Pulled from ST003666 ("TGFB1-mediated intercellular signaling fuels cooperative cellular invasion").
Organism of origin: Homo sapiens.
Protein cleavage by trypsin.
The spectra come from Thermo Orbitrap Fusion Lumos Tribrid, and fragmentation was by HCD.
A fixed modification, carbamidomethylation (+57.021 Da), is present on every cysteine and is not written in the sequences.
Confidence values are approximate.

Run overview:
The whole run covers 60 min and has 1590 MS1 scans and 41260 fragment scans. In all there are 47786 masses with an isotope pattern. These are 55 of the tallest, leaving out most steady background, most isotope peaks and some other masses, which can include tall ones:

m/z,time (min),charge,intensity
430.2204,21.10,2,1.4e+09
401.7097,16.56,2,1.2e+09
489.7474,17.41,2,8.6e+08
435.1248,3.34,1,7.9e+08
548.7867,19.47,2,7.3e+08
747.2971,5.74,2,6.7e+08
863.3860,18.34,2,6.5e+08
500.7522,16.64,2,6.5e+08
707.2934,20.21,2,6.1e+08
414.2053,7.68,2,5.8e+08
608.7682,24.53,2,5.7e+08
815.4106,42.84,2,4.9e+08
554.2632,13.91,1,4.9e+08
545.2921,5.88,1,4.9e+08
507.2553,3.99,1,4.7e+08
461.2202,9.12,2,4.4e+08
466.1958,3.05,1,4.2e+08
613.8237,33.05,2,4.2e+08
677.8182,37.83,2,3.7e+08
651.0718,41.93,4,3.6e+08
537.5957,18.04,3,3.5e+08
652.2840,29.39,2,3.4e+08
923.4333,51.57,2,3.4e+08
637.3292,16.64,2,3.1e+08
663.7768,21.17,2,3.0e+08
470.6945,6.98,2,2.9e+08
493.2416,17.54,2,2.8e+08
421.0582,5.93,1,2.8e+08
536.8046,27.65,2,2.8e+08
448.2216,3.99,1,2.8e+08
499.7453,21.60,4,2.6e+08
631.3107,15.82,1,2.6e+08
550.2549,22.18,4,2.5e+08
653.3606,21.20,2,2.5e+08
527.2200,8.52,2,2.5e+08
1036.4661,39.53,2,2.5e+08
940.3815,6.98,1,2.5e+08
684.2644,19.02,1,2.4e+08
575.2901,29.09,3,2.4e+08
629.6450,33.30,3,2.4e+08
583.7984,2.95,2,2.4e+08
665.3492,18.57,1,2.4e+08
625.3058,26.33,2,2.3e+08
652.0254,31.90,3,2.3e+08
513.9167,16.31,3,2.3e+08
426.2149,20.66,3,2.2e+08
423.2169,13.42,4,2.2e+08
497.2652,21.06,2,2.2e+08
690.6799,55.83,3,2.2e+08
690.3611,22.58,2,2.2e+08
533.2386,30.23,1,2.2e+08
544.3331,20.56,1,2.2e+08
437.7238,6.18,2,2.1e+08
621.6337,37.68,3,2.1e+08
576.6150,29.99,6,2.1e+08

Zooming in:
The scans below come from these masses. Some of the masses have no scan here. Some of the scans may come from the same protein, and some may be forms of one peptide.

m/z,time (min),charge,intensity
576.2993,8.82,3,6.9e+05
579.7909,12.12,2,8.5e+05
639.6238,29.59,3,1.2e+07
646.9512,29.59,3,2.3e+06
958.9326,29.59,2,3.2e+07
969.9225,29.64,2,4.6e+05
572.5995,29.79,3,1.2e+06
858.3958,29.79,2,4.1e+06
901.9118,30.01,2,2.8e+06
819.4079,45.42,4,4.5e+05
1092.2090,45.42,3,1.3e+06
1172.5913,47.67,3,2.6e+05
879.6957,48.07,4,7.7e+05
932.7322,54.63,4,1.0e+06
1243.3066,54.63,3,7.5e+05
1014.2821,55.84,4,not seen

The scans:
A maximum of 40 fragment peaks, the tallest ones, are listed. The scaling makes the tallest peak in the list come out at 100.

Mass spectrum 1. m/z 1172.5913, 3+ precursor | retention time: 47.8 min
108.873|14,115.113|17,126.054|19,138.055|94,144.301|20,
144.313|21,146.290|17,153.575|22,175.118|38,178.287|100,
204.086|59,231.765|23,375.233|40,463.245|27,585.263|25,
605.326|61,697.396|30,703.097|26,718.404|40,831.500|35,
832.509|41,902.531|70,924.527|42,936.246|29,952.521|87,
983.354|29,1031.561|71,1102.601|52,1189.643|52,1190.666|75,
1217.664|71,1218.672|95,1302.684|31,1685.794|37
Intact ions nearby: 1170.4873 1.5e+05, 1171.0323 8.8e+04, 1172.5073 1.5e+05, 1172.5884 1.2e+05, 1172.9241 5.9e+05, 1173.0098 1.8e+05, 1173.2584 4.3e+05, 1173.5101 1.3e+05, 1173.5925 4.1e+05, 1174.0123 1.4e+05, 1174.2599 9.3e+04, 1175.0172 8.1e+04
Putative peptide: LQALDRPASPPAPSGSQQGPEEEAAEALLTETVR, probability 90%
Source protein: Neurosecretory protein VGF (VGF, O15240)
Peak labels:
108.873|14 = ?,115.113|17 = ?,126.054|19 = ?,138.055|94 = ?,144.301|20 = ?,
144.313|21 = ?,146.290|17 = ?,153.575|22 = ?,175.118|38 = y1,178.287|100 = ?,
204.086|59 = ?,231.765|23 = ?,375.233|40 = y3,463.245|27 = ?,585.263|25 = internal PSGSQQ,
605.326|61 = y5,697.396|30 = b6,703.097|26 = ?,718.404|40 = y6,831.500|35 = y7,
832.509|41 = ?,902.531|70 = y8,924.527|42 = a9,936.246|29 = ?,952.521|87 = b9,
983.354|29 = ?,1031.561|71 = y9,1102.601|52 = y10,1189.643|52 = ?,1190.666|75 = ?,
1217.664|71 = b12,1218.672|95 = b12 iso1,1302.684|31 = y12,1685.794|37 = ?

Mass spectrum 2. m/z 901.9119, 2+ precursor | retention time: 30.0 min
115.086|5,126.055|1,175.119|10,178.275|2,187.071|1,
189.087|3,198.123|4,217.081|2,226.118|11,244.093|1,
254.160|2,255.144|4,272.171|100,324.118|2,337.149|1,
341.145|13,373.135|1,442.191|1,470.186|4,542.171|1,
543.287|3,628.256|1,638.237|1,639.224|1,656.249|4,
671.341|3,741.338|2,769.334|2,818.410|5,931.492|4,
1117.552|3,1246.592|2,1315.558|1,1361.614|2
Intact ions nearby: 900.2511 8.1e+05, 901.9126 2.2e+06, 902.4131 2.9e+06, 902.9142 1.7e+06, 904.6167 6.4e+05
Putative peptide: SEPQDEGELFQGVDPR, probability 99%
Source protein: Neurosecretory protein VGF (VGF, O15240)
Peak labels:
115.086|5 = ?,126.055|1 = ?,175.119|10 = y1,178.275|2 = ?,187.071|1 = internal EG,
189.087|3 = a2,198.123|4 = internal PQ-CO,217.081|2 = b2,226.118|11 = internal PQ,244.093|1 = internal QD,
254.160|2 = y2-H2O,255.144|4 = y2-NH3,272.171|100 = y2,324.118|2 = ?,337.149|1 = ?,
341.145|13 = internal PQD,373.135|1 = internal QDE,442.191|1 = b4,470.186|4 = internal EPQD,542.171|1 = ?,
543.287|3 = y5,628.256|1 = ?,638.237|1 = ?,639.224|1 = ?,656.249|4 = internal PQDEGE,
671.341|3 = y6,741.338|2 = ?,769.334|2 = ?,818.410|5 = y7,931.492|4 = y8,
1117.552|3 = y10,1246.592|2 = y11,1315.558|1 = ?,1361.614|2 = y12

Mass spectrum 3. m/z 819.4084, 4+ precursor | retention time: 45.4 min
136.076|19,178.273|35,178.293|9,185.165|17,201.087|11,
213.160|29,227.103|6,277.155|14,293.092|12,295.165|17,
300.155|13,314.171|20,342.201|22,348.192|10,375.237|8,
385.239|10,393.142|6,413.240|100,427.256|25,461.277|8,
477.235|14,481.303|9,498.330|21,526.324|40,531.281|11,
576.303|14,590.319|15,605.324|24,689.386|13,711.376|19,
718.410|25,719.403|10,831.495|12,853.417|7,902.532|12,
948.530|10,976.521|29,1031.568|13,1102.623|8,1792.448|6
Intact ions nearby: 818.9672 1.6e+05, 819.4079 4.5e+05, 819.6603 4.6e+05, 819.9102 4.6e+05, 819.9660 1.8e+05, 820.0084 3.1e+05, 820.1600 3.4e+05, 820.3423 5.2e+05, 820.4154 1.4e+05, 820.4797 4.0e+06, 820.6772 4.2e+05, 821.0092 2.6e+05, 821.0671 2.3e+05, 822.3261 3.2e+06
Compared with scan 1, the neutral mass is about 241.15 Da lighter. Shared peaks include that scan's y3, y5, y6, y7, y8, y9 and y10. Moved by the same mass: that scan's b9 to 711.38 (b7 here), b12 to 976.52 (b10 here).
Putative peptide: ALDRPASPPAPSGSQQGPEEEAAEALLTETVR, probability 90%
Source protein: Neurosecretory protein VGF (VGF, O15240)
Peak labels:
136.076|19 = ?,178.273|35 = ?,178.293|9 = ?,185.165|17 = ?,201.087|11 = ?,
213.160|29 = ?,227.103|6 = ?,277.155|14 = b5++,293.092|12 = ?,295.165|17 = ?,
300.155|13 = b3,314.171|20 = internal EAL,342.201|22 = ?,348.192|10 = ?,375.237|8 = y3,
385.239|10 = ?,393.142|6 = ?,413.240|100 = ?,427.256|25 = internal EALL,461.277|8 = ?,
477.235|14 = ?,481.303|9 = ?,498.330|21 = ?,526.324|40 = ?,531.281|11 = ?,
576.303|14 = ?,590.319|15 = ?,605.324|24 = y5,689.386|13 = ?,711.376|19 = b7,
718.410|25 = y6,719.403|10 = ?,831.495|12 = y7,853.417|7 = ?,902.532|12 = y8,
948.530|10 = a10,976.521|29 = b10,1031.568|13 = y9,1102.623|8 = y10,1792.448|6 = ?

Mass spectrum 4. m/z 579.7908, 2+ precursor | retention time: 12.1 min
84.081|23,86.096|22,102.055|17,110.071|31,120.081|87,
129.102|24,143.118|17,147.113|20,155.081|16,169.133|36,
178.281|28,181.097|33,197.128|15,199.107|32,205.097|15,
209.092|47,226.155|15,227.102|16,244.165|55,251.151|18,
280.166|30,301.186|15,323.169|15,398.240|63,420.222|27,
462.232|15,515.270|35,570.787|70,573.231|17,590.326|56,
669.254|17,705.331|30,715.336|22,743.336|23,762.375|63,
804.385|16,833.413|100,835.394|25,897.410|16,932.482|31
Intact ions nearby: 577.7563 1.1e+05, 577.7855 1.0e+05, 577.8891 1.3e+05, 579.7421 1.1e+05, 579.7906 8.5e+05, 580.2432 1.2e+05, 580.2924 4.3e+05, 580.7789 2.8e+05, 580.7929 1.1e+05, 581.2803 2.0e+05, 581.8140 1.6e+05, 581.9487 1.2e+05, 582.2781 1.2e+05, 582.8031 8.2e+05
Putative peptide: EPVAGDAVPGPK + a sodium ion in place of a proton (+21.982 Da) (site open), probability 90%
Source protein: Neurosecretory protein VGF (VGF, O15240)
Peak labels:
84.081|23 = imm. K-NH3,86.096|22 = ?,102.055|17 = a1,110.071|31 = ?,120.081|87 = ?,
129.102|24 = y1-H2O,143.118|17 = ?,147.113|20 = y1,155.081|16 = internal PG,169.133|36 = internal PV-CO,
178.281|28 = ?,181.097|33 = ?,197.128|15 = internal PV,199.107|32 = a2,205.097|15 = ?,
209.092|47 = b2-H2O,226.155|15 = y2-H2O,227.102|16 = b2,244.165|55 = y2,251.151|18 = ?,
280.166|30 = ?,301.186|15 = y3,323.169|15 = ?,398.240|63 = y4,420.222|27 = ?,
462.232|15 = ?,515.270|35 = y11++,570.787|70 = precursor-H2O++,573.231|17 = b6-H2O,590.326|56 = ?,
669.254|17 = ?,705.331|30 = ?,715.336|22 = ?,743.336|23 = b8-H2O,762.375|63 = y8,
804.385|16 = ?,833.413|100 = y9,835.394|25 = ?,897.410|16 = b10-H2O,932.482|31 = y10

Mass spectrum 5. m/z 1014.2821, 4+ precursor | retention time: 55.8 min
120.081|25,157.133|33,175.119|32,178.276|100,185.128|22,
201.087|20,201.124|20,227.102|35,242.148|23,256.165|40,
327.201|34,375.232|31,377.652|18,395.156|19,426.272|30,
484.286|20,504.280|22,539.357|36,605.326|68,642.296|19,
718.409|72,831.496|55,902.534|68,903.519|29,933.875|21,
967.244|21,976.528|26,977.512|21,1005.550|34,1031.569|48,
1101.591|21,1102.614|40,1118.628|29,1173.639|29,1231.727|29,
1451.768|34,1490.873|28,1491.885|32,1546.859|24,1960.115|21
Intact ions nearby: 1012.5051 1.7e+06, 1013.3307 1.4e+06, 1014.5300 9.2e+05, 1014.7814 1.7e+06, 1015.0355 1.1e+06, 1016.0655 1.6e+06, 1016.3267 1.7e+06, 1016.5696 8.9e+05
Relative to scan 1, the neutral mass is about 538.35 Da heavier. The peaks in common include that scan's y1, y3, y5, y6, y7, y8, y9 and y10. Shifted by that mass: that scan's b9 to 1490.87 (b15 here).
Putative peptide: ALAAVLLQALDRPASPPAPSGSQQGPEEEAAEALLTETVR, probability 90%
Source protein: Neurosecretory protein VGF (VGF, O15240)
Peak labels:
120.081|25 = ?,157.133|33 = a2,175.119|32 = y1,178.276|100 = ?,185.128|22 = b2,
201.087|20 = internal EA,201.124|20 = internal TV,227.102|35 = internal PE,242.148|23 = internal LQ,256.165|40 = b3,
327.201|34 = b4,375.232|31 = y3,377.652|18 = ?,395.156|19 = ?,426.272|30 = b5,
484.286|20 = ?,504.280|22 = y4,539.357|36 = b6,605.326|68 = y5,642.296|19 = ?,
718.409|72 = y6,831.496|55 = y7,902.534|68 = y8,903.519|29 = ?,933.875|21 = ?,
967.244|21 = ?,976.528|26 = ?,977.512|21 = ?,1005.550|34 = ?,1031.569|48 = y9,
1101.591|21 = ?,1102.614|40 = y10,1118.628|29 = ?,1173.639|29 = y11,1231.727|29 = ?,
1451.768|34 = ?,1490.873|28 = b15,1491.885|32 = b15 iso1,1546.859|24 = ?,1960.115|21 = ?

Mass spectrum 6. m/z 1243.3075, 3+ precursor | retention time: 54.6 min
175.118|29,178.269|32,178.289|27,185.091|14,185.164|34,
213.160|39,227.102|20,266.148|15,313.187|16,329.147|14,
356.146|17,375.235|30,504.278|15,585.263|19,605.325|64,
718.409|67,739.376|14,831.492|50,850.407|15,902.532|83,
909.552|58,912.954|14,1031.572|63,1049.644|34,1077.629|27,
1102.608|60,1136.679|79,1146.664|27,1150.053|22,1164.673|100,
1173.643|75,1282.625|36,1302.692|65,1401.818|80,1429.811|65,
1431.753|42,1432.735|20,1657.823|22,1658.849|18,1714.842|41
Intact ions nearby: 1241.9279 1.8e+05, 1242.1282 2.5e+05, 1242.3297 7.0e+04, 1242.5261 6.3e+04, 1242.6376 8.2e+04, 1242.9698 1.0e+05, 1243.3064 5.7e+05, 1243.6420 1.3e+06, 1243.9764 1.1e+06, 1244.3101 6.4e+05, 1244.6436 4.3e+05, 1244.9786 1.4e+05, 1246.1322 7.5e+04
Relative to scan 1, the neutral mass is about 212.15 Da heavier. Shared peaks include that scan's y3, y5, y6, y7, y8, y9, y10 and y12. Shifted by that mass: scan 1's b6 to 909.55 (b8 here), b9 to 1164.67 (b11 here), b12 to 1429.81 (b14 here).
Putative peptide: VLLQALDRPASPPAPSGSQQGPEEEAAEALLTETVR, probability 99%
Source protein: Neurosecretory protein VGF (VGF, O15240)
Peak labels:
175.118|29 = y1,178.269|32 = ?,178.289|27 = ?,185.091|14 = internal SP,185.164|34 = a2,
213.160|39 = b2,227.102|20 = internal PE,266.148|15 = internal PPA,313.187|16 = internal LQA,329.147|14 = internal PSGS,
356.146|17 = internal PEE,375.235|30 = y3,504.278|15 = y4,585.263|19 = internal PSGSQQ,605.325|64 = y5,
718.409|67 = y6,739.376|14 = ?,831.492|50 = y7,850.407|15 = ?,902.532|83 = y8,
909.552|58 = b8,912.954|14 = y17-H2O++,1031.572|63 = y9,1049.644|34 = a10,1077.629|27 = b10,
1102.608|60 = y10,1136.679|79 = a11,1146.664|27 = b11-H2O,1150.053|22 = y22++,1164.673|100 = b11,
1173.643|75 = y11,1282.625|36 = y25++,1302.692|65 = y12,1401.818|80 = a14,1429.811|65 = b14,
1431.753|42 = ?,1432.735|20 = ?,1657.823|22 = y15,1658.849|18 = ?,1714.842|41 = y16

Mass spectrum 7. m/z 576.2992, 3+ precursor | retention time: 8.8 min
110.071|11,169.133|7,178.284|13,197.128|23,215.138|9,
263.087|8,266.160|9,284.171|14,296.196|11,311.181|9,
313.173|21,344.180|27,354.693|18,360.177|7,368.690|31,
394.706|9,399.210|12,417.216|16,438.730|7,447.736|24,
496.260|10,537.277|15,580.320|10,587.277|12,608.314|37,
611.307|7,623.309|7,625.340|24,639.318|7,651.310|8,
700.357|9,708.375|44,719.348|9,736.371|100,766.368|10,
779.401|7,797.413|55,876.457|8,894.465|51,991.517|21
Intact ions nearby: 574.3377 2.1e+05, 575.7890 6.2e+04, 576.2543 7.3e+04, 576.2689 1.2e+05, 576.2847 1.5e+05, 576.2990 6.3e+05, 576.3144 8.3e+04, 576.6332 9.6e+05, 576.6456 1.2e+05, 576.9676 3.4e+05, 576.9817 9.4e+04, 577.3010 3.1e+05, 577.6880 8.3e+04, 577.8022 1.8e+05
Putative peptide: PGRPEAQPPPLSSEHK, probability 99%
Source protein: Neurosecretory protein VGF (VGF, O15240)
Peak labels:
110.071|11 = imm. H,169.133|7 = ?,178.284|13 = ?,197.128|23 = ?,215.138|9 = ?,
263.087|8 = ?,266.160|9 = y2-H2O,284.171|14 = y2,296.196|11 = ?,311.181|9 = b3,
313.173|21 = ?,344.180|27 = ?,354.693|18 = ?,360.177|7 = b7-NH3++,368.690|31 = b7++,
394.706|9 = ?,399.210|12 = y7++,417.216|16 = b8++,438.730|7 = y8-H2O++,447.736|24 = y8++,
496.260|10 = y9++,537.277|15 = b5,580.320|10 = a6,587.277|12 = y5,608.314|37 = b6,
611.307|7 = ?,623.309|7 = ?,625.340|24 = ?,639.318|7 = ?,651.310|8 = internal PLSSEH,
700.357|9 = y6,708.375|44 = a7,719.348|9 = b7-NH3,736.371|100 = b7,766.368|10 = ?,
779.401|7 = y7-H2O,797.413|55 = y7,876.457|8 = y8-H2O,894.465|51 = y8,991.517|21 = y9

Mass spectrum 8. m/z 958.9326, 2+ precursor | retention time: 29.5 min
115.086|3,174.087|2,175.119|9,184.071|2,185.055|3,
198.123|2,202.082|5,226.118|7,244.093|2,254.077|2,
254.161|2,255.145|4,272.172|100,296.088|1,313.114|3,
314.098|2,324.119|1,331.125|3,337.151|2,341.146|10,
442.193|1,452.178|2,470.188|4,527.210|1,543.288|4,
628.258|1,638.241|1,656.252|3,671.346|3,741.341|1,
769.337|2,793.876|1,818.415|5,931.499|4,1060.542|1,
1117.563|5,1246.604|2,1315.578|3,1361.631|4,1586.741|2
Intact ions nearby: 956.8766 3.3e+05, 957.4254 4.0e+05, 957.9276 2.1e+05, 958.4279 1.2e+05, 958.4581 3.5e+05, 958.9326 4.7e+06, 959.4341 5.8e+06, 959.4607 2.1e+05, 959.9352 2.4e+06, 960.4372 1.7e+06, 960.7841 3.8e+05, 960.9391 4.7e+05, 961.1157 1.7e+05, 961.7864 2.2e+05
Against scan 2, the neutral mass is about 114.04 Da heavier. Shared peaks include scan 2's y2, y5, y6, y7, y8, y10, y11 and y12. Shifted by that mass: that scan's b2 to 331.13 (b3 here).
Putative peptide: NSEPQDEGELFQGVDPR, probability 99%
Source protein: Neurosecretory protein VGF (VGF, O15240)
Peak labels:
115.086|3 = ?,174.087|2 = a2,175.119|9 = y1,184.071|2 = b2-H2O,185.055|3 = b2-NH3,
198.123|2 = internal PQ-CO,202.082|5 = b2,226.118|7 = internal PQ,244.093|2 = internal QD,254.077|2 = ?,
254.161|2 = y2-H2O,255.145|4 = y2-NH3,272.172|100 = y2,296.088|1 = ?,313.114|3 = b3-H2O,
314.098|2 = b3-NH3,324.119|1 = ?,331.125|3 = b3,337.151|2 = ?,341.146|10 = internal PQD,
442.193|1 = internal SEPQ,452.178|2 = ?,470.188|4 = internal EPQD,527.210|1 = internal PQDEG,543.288|4 = y5,
628.258|1 = ?,638.241|1 = ?,656.252|3 = internal PQDEGE,671.346|3 = y6,741.341|1 = ?,
769.337|2 = ?,793.876|1 = y14++,818.415|5 = y7,931.499|4 = y8,1060.542|1 = y9,
1117.563|5 = y10,1246.604|2 = y11,1315.578|3 = ?,1361.631|4 = y12,1586.741|2 = y14

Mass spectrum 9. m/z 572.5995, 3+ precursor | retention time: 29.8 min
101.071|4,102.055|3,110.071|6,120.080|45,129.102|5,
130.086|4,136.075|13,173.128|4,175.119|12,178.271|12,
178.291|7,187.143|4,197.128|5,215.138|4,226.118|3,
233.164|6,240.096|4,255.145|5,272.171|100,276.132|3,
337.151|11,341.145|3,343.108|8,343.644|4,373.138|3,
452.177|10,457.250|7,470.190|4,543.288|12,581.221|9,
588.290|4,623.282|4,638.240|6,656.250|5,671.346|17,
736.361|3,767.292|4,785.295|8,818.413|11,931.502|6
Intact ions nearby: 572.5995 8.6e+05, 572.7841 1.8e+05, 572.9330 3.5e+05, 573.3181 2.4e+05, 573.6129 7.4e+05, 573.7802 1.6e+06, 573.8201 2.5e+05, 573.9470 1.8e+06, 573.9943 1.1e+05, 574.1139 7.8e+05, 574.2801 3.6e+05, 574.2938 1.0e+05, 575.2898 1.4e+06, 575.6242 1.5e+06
Relative to scan 2, the neutral mass is about 87.03 Da lighter. The peaks in common include that scan's y1, y2, y5, y6, y7 and y8.
Putative peptide: EPQDEGELFQGVDPR, probability 99%
Source protein: Neurosecretory protein VGF (VGF, O15240)
Peak labels:
101.071|4 = imm. Q,102.055|3 = a1,110.071|6 = ?,120.080|45 = imm. F,129.102|5 = ?,
130.086|4 = ?,136.075|13 = ?,173.128|4 = ?,175.119|12 = y1,178.271|12 = ?,
178.291|7 = ?,187.143|4 = ?,197.128|5 = ?,215.138|4 = ?,226.118|3 = internal PQ,
233.164|6 = ?,240.096|4 = ?,255.145|5 = y2-NH3,272.171|100 = y2,276.132|3 = internal FQ,
337.151|11 = b3-H2O,341.145|3 = internal PQD,343.108|8 = ?,343.644|4 = ?,373.138|3 = internal QDE,
452.177|10 = b4-H2O,457.250|7 = y8-H2O++,470.190|4 = b4,543.288|12 = y5,581.221|9 = b5-H2O,
588.290|4 = ?,623.282|4 = ?,638.240|6 = b6-H2O,656.250|5 = b6,671.346|17 = y6,
736.361|3 = ?,767.292|4 = ?,785.295|8 = b7,818.413|11 = y7,931.502|6 = y8

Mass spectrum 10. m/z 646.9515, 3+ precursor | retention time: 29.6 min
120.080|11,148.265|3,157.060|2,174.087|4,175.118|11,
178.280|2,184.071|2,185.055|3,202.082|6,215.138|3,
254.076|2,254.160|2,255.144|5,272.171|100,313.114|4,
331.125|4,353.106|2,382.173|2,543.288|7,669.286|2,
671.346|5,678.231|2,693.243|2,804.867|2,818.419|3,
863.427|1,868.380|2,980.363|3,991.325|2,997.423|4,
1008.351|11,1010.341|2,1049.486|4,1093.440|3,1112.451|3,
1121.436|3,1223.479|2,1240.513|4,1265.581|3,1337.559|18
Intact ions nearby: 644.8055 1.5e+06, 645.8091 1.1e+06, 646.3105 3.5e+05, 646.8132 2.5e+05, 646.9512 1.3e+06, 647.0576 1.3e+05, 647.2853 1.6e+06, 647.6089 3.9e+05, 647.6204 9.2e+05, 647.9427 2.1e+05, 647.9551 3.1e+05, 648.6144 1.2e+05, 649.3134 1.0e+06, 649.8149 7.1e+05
Against scan 8, the neutral mass is about 21.98 Da heavier. Shared peaks include that scan's b2, b3, y1, y2, y5, y6 and y7. Moved by the same mass, divided by the ion's charge: scan 8's y14++ to 804.87.
Putative peptide: NSEPQDEGELFQGVDPR and a sodium ion in place of a proton (+21.982 Da), position not fixed by the fragments, probability 90%
Source protein: Neurosecretory protein VGF (VGF, O15240)
Peak labels:
120.080|11 = imm. F,148.265|3 = ?,157.060|2 = ?,174.087|4 = a2,175.118|11 = y1,
178.280|2 = ?,184.071|2 = b2-H2O,185.055|3 = b2-NH3,202.082|6 = b2,215.138|3 = ?,
254.076|2 = ?,254.160|2 = y2-H2O,255.144|5 = y2-NH3,272.171|100 = y2,313.114|4 = b3-H2O,
331.125|4 = b3,353.106|2 = ?,382.173|2 = ?,543.288|7 = y5,669.286|2 = ?,
671.346|5 = y6,678.231|2 = internal PQD[+21.9819]EGE,693.243|2 = b6,804.867|2 = y14++,818.419|3 = y7,
863.427|1 = ?,868.380|2 = ?,980.363|3 = a9,991.325|2 = b9-NH3,997.423|4 = ?,
1008.351|11 = b9,1010.341|2 = ?,1049.486|4 = ?,1093.440|3 = a10,1112.451|3 = ?,
1121.436|3 = b10,1223.479|2 = ?,1240.513|4 = ?,1265.581|3 = ?,1337.559|18 = ?

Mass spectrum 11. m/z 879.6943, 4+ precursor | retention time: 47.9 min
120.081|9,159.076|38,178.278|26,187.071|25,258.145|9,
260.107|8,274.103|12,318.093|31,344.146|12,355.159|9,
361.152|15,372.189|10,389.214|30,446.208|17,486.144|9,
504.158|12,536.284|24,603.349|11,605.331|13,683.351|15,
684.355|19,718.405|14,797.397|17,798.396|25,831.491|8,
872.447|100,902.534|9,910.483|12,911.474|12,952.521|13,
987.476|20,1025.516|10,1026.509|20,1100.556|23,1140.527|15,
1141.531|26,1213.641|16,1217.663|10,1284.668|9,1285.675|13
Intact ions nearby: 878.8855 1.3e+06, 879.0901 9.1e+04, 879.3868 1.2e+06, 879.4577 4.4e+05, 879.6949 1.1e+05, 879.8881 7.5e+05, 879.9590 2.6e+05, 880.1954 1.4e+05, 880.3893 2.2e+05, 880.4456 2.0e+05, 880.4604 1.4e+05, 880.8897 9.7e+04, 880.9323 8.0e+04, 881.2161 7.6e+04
Same neutral mass as scan 1, at another charge and at about the same time. Shared peaks include that scan's b9, b12, y5, y6, y7 and y8.
Putative peptide: LQALDRPASPPAPSGSQQGPEEEAAEALLTETVR, probability 60%
Source protein: Neurosecretory protein VGF (VGF, O15240), if the peptide is right
Peak labels:
120.081|9 = ?,159.076|38 = ?,178.278|26 = ?,187.071|25 = ?,258.145|9 = ?,
260.107|8 = ?,274.103|12 = ?,318.093|31 = ?,344.146|12 = ?,355.159|9 = ?,
361.152|15 = ?,372.189|10 = ?,389.214|30 = b7-NH3++,446.208|17 = ?,486.144|9 = ?,
504.158|12 = ?,536.284|24 = ?,603.349|11 = ?,605.331|13 = y5,683.351|15 = ?,
684.355|19 = ?,718.405|14 = y6,797.397|17 = ?,798.396|25 = ?,831.491|8 = y7,
872.447|100 = ?,902.534|9 = y8,910.483|12 = ?,911.474|12 = ?,952.521|13 = b9,
987.476|20 = ?,1025.516|10 = ?,1026.509|20 = ?,1100.556|23 = ?,1140.527|15 = ?,
1141.531|26 = y22-NH3++,1213.641|16 = ?,1217.663|10 = b12,1284.668|9 = y12-H2O,1285.675|13 = y12-NH3

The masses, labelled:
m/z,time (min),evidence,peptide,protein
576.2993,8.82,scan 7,PGRPEAQPPPLSSEHK,VGF
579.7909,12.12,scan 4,EPVAGDAVPGPK + a sodium ion in place of a proton (+21.982 Da) (site open),VGF
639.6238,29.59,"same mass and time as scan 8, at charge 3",NSEPQDEGELFQGVDPR,VGF
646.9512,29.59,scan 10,"NSEPQDEGELFQGVDPR plus a sodium ion in place of a proton (+21.982 Da), site not determined",VGF
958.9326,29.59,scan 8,NSEPQDEGELFQGVDPR,VGF
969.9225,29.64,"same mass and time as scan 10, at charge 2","NSEPQDEGELFQGVDPR, carrying a sodium ion in place of a proton (+21.982 Da) at an undetermined site",VGF
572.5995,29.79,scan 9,EPQDEGELFQGVDPR,VGF
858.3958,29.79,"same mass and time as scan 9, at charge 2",EPQDEGELFQGVDPR,VGF
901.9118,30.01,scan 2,SEPQDEGELFQGVDPR,VGF
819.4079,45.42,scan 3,ALDRPASPPAPSGSQQGPEEEAAEALLTETVR,VGF
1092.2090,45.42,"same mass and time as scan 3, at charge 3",ALDRPASPPAPSGSQQGPEEEAAEALLTETVR,VGF
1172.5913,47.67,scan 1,LQALDRPASPPAPSGSQQGPEEEAAEALLTETVR,VGF
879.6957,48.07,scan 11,LQALDRPASPPAPSGSQQGPEEEAAEALLTETVR (uncertain),"VGF, if the peptide is right"
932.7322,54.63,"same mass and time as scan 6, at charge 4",VLLQALDRPASPPAPSGSQQGPEEEAAEALLTETVR,VGF
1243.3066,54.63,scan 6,VLLQALDRPASPPAPSGSQQGPEEEAAEALLTETVR,VGF
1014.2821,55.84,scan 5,ALAAVLLQALDRPASPPAPSGSQQGPEEEAAEALLTETVR,VGF

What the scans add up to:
- Scans 1, 2, 3, 4, 5, 6, 7, 8, 9 and 10: 9 peptides of Neurosecretory protein VGF (VGF, O15240). These scans cover residues 25-52 and 64-120 of its 615 residues. Scan 11 may belong here too.